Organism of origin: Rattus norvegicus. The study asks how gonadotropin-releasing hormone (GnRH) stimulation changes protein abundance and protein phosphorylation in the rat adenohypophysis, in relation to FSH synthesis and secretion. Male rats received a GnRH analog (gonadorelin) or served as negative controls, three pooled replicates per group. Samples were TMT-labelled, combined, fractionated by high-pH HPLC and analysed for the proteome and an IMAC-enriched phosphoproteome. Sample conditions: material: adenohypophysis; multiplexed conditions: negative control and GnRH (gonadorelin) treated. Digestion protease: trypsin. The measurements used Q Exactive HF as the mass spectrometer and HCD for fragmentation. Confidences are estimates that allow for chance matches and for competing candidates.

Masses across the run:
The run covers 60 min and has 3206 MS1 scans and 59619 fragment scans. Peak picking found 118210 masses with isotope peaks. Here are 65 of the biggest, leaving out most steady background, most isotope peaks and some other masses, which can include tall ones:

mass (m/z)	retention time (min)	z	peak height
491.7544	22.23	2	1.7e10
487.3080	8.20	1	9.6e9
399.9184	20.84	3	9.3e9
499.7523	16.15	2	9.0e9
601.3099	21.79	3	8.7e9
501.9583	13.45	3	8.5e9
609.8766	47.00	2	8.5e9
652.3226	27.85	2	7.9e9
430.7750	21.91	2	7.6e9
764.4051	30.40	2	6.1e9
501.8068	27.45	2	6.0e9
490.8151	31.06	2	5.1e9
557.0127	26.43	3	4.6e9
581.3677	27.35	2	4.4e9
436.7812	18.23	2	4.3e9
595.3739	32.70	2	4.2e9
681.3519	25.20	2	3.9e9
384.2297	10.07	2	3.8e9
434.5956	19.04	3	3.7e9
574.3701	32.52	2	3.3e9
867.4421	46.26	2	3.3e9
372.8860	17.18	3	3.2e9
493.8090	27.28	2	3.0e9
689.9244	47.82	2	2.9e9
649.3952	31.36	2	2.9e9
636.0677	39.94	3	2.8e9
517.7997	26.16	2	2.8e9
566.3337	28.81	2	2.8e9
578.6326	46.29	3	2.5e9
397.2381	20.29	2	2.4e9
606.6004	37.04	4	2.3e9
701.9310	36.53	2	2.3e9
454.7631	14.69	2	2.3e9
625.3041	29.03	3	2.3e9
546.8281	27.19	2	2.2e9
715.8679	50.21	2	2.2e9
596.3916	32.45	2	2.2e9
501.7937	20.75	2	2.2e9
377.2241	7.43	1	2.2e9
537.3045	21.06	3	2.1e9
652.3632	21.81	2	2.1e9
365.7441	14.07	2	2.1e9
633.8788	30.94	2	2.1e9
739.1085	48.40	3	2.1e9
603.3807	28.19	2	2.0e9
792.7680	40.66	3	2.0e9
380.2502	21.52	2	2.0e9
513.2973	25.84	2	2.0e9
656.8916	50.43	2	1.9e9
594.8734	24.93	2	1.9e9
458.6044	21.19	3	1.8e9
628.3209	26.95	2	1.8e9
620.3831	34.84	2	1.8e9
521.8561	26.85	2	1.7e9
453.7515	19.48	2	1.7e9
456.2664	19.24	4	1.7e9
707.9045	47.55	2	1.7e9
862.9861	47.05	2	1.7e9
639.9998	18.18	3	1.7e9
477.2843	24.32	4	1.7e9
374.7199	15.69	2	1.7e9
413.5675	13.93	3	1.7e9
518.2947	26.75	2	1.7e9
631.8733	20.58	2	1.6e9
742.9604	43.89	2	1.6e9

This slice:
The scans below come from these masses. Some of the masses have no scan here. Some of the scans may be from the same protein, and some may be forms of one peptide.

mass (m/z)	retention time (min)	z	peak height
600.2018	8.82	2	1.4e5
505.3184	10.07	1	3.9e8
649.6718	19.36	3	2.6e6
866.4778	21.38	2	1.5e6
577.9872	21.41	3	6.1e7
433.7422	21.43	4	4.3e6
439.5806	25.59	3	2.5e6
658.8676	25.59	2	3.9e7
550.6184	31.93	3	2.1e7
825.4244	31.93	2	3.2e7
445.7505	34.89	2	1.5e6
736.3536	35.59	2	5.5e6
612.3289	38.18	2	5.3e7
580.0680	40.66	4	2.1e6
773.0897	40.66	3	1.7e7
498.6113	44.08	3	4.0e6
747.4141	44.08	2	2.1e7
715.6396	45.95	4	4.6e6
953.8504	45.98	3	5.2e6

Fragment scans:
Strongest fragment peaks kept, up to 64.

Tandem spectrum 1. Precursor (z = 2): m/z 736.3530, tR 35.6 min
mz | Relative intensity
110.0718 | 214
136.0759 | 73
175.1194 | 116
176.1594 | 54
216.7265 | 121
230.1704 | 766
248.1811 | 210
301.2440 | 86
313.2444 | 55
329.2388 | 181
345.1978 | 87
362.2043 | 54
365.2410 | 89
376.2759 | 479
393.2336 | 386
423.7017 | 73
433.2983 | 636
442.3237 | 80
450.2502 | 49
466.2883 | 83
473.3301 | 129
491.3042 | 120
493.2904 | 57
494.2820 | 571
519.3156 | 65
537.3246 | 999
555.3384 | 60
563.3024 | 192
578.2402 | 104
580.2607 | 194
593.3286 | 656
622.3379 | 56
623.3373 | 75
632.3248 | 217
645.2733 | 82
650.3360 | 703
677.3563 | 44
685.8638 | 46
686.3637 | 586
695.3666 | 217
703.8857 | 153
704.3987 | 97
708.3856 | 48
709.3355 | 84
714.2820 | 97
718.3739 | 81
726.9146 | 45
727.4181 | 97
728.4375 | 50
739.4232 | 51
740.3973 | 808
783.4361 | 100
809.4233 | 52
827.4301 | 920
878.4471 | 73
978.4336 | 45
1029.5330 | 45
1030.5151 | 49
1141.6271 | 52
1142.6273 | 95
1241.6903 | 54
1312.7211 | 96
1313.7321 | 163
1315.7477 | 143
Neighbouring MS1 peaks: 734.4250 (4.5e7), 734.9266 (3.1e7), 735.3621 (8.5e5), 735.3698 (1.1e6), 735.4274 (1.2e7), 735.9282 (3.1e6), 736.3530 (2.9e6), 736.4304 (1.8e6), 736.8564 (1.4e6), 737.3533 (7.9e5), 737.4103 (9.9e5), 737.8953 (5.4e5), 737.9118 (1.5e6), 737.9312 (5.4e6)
Peptide call: [TMT6plex]-YTC[Trioxidation]SFC[Carbamidomethyl]GK[TMT6plex] (90%)
Identified fragments: Imm-Y (136.0759); tag ion (230.1704); a1 (365.2410); y1 (376.2759); b1 (393.2336); y2 (433.2983); a2 (466.2883); b2 (494.2820); y3 (593.3286); b3 (645.2733); y4 (740.3973); y5-H2O (809.4233); y5 (827.4301)

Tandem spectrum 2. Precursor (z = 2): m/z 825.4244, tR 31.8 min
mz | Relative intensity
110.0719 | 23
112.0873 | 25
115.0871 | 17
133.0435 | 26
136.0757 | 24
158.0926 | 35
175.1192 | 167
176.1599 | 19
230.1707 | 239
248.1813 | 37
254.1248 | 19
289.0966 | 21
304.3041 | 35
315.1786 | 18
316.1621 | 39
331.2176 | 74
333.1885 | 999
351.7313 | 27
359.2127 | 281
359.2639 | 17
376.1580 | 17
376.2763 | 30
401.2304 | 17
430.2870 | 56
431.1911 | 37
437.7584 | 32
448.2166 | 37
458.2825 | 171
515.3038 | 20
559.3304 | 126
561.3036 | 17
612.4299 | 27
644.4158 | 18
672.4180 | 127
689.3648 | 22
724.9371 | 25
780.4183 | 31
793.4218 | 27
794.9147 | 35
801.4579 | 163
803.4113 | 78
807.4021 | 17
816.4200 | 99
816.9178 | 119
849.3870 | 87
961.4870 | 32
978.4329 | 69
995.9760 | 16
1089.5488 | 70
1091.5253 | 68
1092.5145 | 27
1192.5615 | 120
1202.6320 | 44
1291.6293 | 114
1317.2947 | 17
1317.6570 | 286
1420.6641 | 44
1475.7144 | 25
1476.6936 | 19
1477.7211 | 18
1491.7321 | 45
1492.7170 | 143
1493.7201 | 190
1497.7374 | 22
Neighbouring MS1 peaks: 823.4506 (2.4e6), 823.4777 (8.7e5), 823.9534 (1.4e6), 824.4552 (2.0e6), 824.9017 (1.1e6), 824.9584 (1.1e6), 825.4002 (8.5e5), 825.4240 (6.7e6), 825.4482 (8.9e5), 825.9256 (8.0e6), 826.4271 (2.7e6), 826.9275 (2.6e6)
Peptide call: [TMT6plex]-EVTIEC[Carbamidomethyl]QIDGTR (99%)
Identified fragments: Imm-R-NH3 (112.0873); Imm-C(cam) (133.0435); y1-NH3 (158.0926); y1 (175.1192); tag ion (230.1707); int(C[Carbamidomethyl]Q) (289.0966); y3-H2O (315.1786); y3-NH3 (316.1621); a1 (331.2176); y3 (333.1885); b1 (359.2127); a2 (430.2870); y4-NH3 (431.1911); y4 (448.2166); b2 (458.2825); b3 (559.3304); y5 (561.3036); a4 (644.4158); b4 (672.4180); y6 (689.3648); b5 (801.4579); parent-H2O 2+ (816.4200); parent-NH3 2+ (816.9178); y7 (849.3870); b6 (961.4870); y8 (978.4329); b7 (1089.5488); y9 (1091.5253); y10 (1192.5615); b8 (1202.6320); y11 (1291.6293); b9 (1317.6570); b11 (1475.7144)

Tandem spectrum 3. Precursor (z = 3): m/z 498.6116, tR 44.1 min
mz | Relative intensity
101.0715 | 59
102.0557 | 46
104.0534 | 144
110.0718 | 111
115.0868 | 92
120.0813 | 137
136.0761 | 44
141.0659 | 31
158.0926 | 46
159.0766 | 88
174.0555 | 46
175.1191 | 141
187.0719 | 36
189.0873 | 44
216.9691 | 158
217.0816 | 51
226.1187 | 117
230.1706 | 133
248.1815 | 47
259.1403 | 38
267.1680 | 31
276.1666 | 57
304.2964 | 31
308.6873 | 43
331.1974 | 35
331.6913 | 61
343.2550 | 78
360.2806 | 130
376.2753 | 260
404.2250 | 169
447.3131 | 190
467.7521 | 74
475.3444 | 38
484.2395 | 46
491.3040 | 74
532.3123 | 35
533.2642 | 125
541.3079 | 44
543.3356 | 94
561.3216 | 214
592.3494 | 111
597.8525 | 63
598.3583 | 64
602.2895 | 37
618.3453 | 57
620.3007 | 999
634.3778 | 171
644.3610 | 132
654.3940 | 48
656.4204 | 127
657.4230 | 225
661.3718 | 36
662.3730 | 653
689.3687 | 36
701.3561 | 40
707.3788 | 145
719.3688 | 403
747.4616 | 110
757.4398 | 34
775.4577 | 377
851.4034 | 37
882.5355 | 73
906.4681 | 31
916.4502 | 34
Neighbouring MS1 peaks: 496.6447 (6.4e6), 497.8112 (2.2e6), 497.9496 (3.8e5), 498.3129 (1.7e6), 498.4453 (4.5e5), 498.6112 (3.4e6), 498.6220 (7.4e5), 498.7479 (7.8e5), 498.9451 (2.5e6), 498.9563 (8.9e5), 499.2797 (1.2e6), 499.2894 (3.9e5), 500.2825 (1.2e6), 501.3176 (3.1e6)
Peptide call: [TMT6plex]-LW[Dioxidation]TLVSEQTR (90%)
Identified fragments: Imm-Q (101.0715); Imm-E (102.0557); y1-NH3 (158.0926); y1 (175.1191); int(SE-CO) (189.0873); int(SE) (217.0816); tag ion (230.1706); y2-NH3 (259.1403); y2 (276.1666); b1 (343.2550); y3 (404.2250); y4 (533.2642); b2 (561.3216); y5-H2O (602.2895); y5 (620.3007); a3 (634.3778); b3-H2O (644.3610); b3 (662.3730); y6-H2O (701.3561); y6 (719.3688); a4 (747.4616); b4-H2O (757.4398); b4 (775.4577)

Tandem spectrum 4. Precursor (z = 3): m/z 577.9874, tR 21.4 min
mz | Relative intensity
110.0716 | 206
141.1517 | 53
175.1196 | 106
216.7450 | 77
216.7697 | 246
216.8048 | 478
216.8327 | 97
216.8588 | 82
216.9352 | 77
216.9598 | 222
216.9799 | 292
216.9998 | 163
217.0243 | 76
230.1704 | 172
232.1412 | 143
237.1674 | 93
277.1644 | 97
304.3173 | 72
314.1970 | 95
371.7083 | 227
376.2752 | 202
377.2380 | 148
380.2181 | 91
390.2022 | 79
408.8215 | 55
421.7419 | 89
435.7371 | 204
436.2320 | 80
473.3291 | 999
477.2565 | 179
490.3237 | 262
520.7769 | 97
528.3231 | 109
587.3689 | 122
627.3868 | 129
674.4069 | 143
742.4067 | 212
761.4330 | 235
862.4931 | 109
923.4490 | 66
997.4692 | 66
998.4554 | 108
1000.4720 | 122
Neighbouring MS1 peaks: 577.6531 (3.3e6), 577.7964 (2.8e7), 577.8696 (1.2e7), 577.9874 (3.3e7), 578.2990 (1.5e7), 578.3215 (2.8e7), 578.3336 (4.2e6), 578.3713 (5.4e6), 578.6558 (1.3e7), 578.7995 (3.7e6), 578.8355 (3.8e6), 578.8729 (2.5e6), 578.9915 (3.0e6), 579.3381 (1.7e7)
Peptide call: [TMT6plex]-FIHDQTSSNPK[TMT6plex] (99%)
Identified fragments: Imm-H (110.0716); tag ion (230.1704); y2 2+ (237.1674); b3 2+ (314.1970); b4 2+ (371.7083); y1 (376.2752); b1 (377.2380); b5 2+ (435.7371); y2 (473.3291); b6-H2O 2+ (477.2565); b2 (490.3237); b7-H2O 2+ (520.7769); y3 (587.3689); b3 (627.3868); y4 (674.4069); b4 (742.4067); y5 (761.4330); y6 (862.4931)

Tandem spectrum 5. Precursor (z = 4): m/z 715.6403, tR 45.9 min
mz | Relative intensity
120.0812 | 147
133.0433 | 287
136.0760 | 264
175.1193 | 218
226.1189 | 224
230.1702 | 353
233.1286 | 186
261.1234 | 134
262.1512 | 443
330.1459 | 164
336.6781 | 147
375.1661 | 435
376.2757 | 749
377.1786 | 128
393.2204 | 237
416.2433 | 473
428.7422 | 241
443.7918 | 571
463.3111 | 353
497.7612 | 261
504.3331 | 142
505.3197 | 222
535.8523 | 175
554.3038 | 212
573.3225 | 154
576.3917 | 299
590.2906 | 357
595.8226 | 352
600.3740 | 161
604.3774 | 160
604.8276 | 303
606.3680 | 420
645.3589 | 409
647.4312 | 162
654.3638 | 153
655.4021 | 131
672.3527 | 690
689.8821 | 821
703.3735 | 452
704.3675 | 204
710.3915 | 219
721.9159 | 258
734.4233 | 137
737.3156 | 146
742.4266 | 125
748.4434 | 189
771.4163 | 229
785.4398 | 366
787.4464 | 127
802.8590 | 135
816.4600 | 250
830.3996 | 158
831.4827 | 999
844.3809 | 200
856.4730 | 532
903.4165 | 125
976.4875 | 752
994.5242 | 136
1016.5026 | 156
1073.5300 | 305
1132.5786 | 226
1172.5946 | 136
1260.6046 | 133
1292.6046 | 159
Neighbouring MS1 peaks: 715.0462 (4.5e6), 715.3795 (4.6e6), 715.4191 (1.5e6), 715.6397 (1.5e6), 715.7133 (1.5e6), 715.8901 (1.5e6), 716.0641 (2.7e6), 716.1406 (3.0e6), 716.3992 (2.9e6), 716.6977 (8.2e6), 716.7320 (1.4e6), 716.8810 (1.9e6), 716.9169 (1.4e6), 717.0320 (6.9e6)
Peptide call: [TMT6plex]-NLDAVHDITVAYPYNIPQTEK[TMT6plex] (99%)
Identified fragments: Imm-Y (136.0760); tag ion (230.1702); int(PYN) (375.1661); y1 (376.2757); y5 2+ (416.2433); b7 2+ (497.7612); y2 (505.3197); b8 2+ (554.3038); b9-H2O 2+ (595.8226); b9 2+ (604.8276); y3 (606.3680); b10-H2O 2+ (645.3589); b10 2+ (654.3638); b11 2+ (689.8821); y4 (734.4233); b5 (742.4266); b12 2+ (771.4163); y5 (831.4827); b7 (994.5242)

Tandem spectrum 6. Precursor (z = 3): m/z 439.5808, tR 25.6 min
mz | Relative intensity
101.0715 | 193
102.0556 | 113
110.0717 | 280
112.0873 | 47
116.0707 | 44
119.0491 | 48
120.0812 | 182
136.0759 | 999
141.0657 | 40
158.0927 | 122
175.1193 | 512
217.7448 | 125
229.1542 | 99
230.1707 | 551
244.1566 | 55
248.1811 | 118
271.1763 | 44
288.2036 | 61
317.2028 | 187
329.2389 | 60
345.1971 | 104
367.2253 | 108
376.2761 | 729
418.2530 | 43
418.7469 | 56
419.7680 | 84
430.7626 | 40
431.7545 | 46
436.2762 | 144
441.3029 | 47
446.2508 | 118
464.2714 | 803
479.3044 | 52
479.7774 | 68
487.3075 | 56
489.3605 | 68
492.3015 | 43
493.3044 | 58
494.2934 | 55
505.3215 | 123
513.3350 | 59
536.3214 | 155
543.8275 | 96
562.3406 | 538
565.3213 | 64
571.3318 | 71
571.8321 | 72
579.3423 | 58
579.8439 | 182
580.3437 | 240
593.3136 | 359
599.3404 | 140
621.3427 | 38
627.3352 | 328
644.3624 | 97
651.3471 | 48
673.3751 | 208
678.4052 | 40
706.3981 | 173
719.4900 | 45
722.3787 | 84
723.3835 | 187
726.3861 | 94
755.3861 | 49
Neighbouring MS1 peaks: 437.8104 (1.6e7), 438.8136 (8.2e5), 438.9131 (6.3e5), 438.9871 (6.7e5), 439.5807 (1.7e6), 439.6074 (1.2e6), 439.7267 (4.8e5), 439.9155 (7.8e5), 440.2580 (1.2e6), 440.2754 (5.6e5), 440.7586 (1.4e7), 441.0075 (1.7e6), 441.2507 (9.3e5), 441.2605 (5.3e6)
Peptide call: [TMT6plex]-SFYQGEK[TMT6plex] (98%)
Identified fragments: Imm-Q (101.0715); Imm-E (102.0556); Imm-F (120.0812); Imm-Y (136.0759); tag ion (230.1707); y2-H2O 2+ (244.1566); b1 (317.2028); y1 (376.2761); a2 (436.2762); b2 (464.2714); y2-H2O (487.3075); y2 (505.3215); y3 (562.3406); a3 (599.3404); b3 (627.3352); y4-NH3 (673.3751)

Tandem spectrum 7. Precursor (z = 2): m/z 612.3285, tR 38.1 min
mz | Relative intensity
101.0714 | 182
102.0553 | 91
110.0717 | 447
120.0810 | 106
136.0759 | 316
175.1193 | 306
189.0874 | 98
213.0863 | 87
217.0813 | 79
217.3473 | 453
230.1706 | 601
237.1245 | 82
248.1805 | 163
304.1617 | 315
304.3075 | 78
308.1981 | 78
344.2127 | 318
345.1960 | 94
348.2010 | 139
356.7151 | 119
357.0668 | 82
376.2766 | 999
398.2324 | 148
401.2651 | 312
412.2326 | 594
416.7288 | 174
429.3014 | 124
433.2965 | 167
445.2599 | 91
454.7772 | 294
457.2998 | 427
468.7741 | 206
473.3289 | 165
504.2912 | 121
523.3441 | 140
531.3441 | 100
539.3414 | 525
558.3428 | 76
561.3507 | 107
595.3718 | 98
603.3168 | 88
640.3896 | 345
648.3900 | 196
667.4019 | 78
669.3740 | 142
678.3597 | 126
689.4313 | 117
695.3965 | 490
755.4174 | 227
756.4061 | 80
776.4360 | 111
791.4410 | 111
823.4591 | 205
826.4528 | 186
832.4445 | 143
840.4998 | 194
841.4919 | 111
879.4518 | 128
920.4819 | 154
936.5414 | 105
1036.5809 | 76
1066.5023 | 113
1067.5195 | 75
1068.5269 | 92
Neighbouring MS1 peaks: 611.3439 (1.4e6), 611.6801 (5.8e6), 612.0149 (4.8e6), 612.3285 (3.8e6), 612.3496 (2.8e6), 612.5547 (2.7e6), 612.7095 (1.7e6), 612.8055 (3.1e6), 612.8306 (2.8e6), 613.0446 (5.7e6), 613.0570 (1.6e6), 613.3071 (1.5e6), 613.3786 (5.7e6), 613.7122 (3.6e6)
Peptide call: [TMT6plex]-DVFSLEER (90%)
Identified fragments: Imm-E (102.0553); Imm-F (120.0810); y1 (175.1193); tag ion (230.1706); y2 (304.1617); b1 (345.1960); parent-H2O 2+ (603.3168); b4 (678.3597); b5 (791.4410); y7 (879.4518); b6 (920.4819)

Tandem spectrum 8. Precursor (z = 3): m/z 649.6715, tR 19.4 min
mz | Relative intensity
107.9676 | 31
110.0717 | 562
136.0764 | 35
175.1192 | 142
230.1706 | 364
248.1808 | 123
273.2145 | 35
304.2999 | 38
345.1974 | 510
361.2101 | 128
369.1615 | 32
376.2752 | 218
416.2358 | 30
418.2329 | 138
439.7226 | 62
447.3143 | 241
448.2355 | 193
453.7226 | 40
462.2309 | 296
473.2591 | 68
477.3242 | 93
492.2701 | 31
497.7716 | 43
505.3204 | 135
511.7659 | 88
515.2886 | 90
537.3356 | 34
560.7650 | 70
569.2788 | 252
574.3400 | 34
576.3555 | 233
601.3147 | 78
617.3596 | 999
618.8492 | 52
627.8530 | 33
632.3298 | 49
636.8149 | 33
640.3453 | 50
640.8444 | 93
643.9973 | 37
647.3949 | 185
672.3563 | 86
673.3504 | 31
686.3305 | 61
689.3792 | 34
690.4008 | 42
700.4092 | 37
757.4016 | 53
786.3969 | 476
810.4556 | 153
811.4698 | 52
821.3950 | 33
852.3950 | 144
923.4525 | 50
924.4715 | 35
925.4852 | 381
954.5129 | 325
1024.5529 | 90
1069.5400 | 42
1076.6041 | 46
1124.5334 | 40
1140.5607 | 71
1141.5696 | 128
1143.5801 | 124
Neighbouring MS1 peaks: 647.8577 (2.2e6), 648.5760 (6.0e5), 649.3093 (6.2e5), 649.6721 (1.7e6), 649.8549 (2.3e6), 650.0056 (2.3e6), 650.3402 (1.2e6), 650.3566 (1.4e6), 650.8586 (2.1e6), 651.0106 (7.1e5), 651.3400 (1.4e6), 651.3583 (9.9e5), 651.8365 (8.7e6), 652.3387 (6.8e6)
Peptide call: [TMT6plex]-QN[Deamidated]GAANHVDYAAEK[TMT6plex] (95%); [TMT6plex]-Q[Deamidated]NGAANHVDYAAEK[TMT6plex] (5%)
Identified fragments under the best match: Imm-H (110.0717); Imm-Y (136.0764); tag ion (230.1706); y1 (376.2752); b7-NH3 2+ (453.7226); b7 2+ (462.2309); b2 (473.2591); y2 (505.3204); b8 2+ (511.7659); b9-NH3 2+ (560.7650); b9 2+ (569.2788); y3 (576.3555); b4 (601.3147); parent-NH3 3+ (643.9973); y4 (647.3949); b5 (672.3563); b11 2+ (686.3305); b6 (786.3969); y5 (810.4556); b7 (923.4525); y6 (925.4852); y7 (1024.5529)

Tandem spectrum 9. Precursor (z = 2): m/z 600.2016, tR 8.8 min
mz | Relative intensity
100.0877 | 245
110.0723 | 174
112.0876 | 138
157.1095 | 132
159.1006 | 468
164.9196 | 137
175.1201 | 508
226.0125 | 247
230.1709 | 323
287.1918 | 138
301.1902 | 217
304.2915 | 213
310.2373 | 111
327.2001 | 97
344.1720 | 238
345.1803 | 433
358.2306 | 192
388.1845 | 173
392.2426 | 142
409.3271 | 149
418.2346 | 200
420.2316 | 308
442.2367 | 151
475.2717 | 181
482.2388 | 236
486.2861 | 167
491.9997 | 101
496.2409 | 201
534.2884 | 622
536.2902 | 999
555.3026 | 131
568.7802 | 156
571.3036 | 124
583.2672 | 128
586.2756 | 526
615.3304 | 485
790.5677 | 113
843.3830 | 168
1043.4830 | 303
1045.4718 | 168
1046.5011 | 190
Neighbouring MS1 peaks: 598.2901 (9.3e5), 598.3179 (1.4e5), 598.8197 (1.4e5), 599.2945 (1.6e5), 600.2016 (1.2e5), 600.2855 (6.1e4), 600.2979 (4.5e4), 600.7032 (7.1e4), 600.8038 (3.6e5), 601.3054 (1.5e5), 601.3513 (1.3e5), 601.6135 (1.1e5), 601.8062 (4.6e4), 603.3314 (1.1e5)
Peptide call: no peptide assigned

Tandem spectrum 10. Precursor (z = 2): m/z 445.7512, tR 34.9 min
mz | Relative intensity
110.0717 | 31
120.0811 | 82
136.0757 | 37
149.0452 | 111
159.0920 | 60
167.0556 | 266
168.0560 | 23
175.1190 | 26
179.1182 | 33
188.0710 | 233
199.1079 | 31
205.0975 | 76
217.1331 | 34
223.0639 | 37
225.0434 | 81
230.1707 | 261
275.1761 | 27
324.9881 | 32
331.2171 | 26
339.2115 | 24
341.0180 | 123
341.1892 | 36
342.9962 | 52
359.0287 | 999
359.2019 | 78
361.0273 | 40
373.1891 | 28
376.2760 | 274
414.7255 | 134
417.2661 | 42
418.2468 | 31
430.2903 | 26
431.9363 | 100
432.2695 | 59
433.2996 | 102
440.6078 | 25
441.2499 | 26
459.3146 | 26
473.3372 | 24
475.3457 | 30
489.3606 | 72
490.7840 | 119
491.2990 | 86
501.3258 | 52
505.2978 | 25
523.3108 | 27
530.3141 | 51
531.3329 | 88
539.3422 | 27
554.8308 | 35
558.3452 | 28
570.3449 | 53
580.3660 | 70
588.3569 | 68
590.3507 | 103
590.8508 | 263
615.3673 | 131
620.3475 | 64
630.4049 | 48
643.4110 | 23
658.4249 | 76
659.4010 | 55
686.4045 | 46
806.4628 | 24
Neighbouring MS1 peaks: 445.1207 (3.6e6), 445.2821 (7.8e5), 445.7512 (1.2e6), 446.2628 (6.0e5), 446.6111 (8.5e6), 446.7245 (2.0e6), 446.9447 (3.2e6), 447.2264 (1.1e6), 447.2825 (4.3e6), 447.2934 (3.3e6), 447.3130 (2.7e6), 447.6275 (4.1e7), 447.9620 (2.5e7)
Peptide call: [TMT6plex]-TVAGGAW (75%)
Identified fragments: Imm-W (159.0920); y1 (205.0975); tag ion (230.1707); b1 (331.2171); b2 (430.2903); b3 (501.3258); b4 (558.3452); b5 (615.3673); b6 (686.4045)

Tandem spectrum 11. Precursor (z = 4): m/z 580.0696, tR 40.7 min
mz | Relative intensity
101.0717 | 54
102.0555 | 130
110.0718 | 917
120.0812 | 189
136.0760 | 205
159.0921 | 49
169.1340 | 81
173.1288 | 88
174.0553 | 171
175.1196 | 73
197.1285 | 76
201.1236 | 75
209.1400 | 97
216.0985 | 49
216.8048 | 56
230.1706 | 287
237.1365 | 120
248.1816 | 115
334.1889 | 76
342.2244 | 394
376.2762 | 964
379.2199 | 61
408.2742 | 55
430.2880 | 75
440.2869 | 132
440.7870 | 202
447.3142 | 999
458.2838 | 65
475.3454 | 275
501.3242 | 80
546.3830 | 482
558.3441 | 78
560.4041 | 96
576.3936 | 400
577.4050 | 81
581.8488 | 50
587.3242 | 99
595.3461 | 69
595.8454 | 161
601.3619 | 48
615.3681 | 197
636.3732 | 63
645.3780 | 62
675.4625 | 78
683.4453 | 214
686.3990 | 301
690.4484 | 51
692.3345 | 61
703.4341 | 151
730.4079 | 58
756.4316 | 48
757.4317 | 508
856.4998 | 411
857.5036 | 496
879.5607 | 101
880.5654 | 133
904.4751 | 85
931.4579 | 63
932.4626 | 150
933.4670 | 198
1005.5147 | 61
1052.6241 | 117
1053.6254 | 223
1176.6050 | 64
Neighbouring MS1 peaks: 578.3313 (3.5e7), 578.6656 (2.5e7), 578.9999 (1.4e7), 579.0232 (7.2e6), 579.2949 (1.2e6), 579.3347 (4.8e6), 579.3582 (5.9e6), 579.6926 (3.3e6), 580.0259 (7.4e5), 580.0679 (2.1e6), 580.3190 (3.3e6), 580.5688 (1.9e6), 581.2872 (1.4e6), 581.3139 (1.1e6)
Peptide call: [TMT6plex]-TVAGGAW[Dioxidation]TYNTTSAVTVK[TMT6plex] (90%)
Identified fragments: Imm-Y (136.0760); Imm-W (159.0921); tag ion (230.1706); y1 (376.2762); b2 (430.2880); y2 (475.3454); b3 (501.3242); b4 (558.3441); y3 (576.3936); b5 (615.3681); y4 (675.4625); b6 (686.3990); b7 (904.4751); b8 (1005.5147)

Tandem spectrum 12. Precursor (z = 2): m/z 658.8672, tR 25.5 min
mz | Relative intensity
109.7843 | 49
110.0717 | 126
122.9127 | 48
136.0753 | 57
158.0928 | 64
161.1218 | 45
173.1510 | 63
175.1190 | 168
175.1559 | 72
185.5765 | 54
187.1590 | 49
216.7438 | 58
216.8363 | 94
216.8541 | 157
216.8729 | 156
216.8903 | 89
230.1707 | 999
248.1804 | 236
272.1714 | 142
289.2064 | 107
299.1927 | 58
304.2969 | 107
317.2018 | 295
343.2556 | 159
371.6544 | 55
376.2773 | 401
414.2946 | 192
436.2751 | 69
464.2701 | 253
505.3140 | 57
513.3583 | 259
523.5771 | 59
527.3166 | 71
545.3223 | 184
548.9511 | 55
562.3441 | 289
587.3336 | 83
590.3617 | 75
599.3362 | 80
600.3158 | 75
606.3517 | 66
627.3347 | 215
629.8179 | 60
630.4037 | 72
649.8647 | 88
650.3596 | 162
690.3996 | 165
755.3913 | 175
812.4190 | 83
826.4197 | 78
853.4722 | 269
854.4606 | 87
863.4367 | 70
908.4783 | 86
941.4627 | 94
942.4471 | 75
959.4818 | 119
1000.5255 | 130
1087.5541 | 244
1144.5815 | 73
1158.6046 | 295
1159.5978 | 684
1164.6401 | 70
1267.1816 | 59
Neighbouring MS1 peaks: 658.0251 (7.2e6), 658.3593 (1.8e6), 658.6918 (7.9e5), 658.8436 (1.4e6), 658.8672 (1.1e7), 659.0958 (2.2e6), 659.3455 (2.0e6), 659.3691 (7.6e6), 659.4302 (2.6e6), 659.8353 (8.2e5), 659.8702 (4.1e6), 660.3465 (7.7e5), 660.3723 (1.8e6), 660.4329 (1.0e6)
Same neutral mass as scan 6, at another charge and at about the same time. The peaks in common include scan 6's b1, b2, b3, y1, y2 and y3.
Peptide call: [TMT6plex]-SFYQGEK[TMT6plex] (99%)
Identified fragments: Imm-Y (136.0753); tag ion (230.1707); a1 (289.2064); b1 (317.2018); y1 (376.2773); a2 (436.2751); b2 (464.2701); y2 (505.3140); y3-NH3 (545.3223); y3 (562.3441); a3 (599.3362); b3 (627.3347); parent-H2O 2+ (649.8647); parent-NH3 2+ (650.3596); y4 (690.3996); b4 (755.3913); b5 (812.4190); y5 (853.4722); b6 (941.4627); y6 (1000.5255)

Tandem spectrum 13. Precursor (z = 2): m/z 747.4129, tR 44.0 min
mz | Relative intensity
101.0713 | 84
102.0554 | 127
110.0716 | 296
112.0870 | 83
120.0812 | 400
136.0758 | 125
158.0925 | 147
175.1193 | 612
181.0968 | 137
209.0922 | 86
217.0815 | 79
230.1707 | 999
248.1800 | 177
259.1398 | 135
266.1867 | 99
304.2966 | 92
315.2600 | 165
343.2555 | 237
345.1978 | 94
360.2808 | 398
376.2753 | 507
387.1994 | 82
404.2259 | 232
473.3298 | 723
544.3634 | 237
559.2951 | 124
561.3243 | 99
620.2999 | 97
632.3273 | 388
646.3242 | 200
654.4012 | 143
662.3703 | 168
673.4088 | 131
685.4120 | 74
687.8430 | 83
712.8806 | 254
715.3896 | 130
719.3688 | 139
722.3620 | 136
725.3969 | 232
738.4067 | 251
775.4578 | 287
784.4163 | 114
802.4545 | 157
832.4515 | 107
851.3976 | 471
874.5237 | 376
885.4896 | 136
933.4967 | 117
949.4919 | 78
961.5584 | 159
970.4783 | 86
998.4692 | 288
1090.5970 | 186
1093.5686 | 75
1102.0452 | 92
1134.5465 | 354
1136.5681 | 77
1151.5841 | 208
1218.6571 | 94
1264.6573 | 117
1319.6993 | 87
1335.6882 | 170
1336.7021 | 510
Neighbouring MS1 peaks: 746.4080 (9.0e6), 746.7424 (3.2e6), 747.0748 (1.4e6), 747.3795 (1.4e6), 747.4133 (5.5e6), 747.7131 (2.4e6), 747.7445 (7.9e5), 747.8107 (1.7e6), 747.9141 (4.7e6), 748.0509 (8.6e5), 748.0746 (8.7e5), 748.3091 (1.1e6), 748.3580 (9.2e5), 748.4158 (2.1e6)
Same neutral mass as scan 3, at another charge and at about the same time. The peaks in common include that scan's b1, b2, b3, b4, y1, y3, y5 and y6.
Peptide call: [TMT6plex]-LW[Dioxidation]TLVSEQTR (90%)
Identified fragments: Imm-Q (101.0713); Imm-E (102.0554); Imm-R-NH3 (112.0870); y1-NH3 (158.0925); y1 (175.1193); tag ion (230.1707); y2-NH3 (259.1398); a1 (315.2600); b1 (343.2555); y3-NH3 (387.1994); y3 (404.2259); b2 (561.3243); y5 (620.2999); b3 (662.3703); y6 (719.3688); parent-H2O 2+ (738.4067); b4 (775.4578); y7 (832.4515); b5 (874.5237); y8 (933.4967); b6 (961.5584); b7 (1090.5970); y9-NH3 (1134.5465); b8 (1218.6571); b9 (1319.6993)

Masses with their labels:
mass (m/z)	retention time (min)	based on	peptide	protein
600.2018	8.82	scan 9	not assigned	-
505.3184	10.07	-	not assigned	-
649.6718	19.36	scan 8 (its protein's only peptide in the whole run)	[TMT6plex]-QN[Deamidated]GAANHVDYAAEK[TMT6plex] (site uncertain)	Slc24a2 (rests on one peptide)
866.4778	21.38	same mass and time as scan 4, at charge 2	[TMT6plex]-FIHDQTSSNPK[TMT6plex]	Slc25a1
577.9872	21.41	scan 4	[TMT6plex]-FIHDQTSSNPK[TMT6plex]	Slc25a1
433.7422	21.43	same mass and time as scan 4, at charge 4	[TMT6plex]-FIHDQTSSNPK[TMT6plex]	Slc25a1
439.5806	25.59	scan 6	[TMT6plex]-SFYQGEK[TMT6plex]	Lclat1
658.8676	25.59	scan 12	[TMT6plex]-SFYQGEK[TMT6plex]	Lclat1
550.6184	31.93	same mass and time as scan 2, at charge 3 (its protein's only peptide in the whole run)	[TMT6plex]-EVTIEC[Carbamidomethyl]QIDGTR	Atp1b3 (rests on one peptide)
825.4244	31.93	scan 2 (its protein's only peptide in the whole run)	[TMT6plex]-EVTIEC[Carbamidomethyl]QIDGTR	Atp1b3 (rests on one peptide)
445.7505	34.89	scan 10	[TMT6plex]-TVAGGAW (uncertain)	Rpl37a, if the peptide is right
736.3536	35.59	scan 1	[TMT6plex]-YTC[Trioxidation]SFC[Carbamidomethyl]GK[TMT6plex]	Rpl37a
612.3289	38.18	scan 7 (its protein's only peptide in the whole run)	[TMT6plex]-DVFSLEER	Slc24a2 (rests on one peptide)
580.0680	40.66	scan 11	[TMT6plex]-TVAGGAW[Dioxidation]TYNTTSAVTVK[TMT6plex]	Rpl37a
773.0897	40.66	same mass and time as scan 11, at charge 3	[TMT6plex]-TVAGGAW[Dioxidation]TYNTTSAVTVK[TMT6plex]	Rpl37a
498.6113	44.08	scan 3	[TMT6plex]-LW[Dioxidation]TLVSEQTR	Rpl27a
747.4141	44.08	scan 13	[TMT6plex]-LW[Dioxidation]TLVSEQTR	Rpl27a
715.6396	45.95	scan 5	[TMT6plex]-NLDAVHDITVAYPYNIPQTEK[TMT6plex]	Lclat1
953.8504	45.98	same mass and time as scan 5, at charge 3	[TMT6plex]-NLDAVHDITVAYPYNIPQTEK[TMT6plex]	Lclat1

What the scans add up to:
- Scans 1 and 11: 2 peptides of Large ribosomal subunit protein eL43 (Rpl37a, P61515). These scans cover residues 37-44 and 63-80 of its 92 residues. Scan 10 may belong here too.
- Scans 5, 6 and 12: 2 peptides of Lysocardiolipin acyltransferase 1 (Lclat1, A0ABK0LNG8). These scans cover residues 254-274 and 321-327 of its 418 residues.
- Scans 7 and 8: 2 peptides of Sodium/potassium/calcium exchanger 2 (Slc24a2, O54701). These scans cover residues 124-131 and 403-416 of its 670 residues.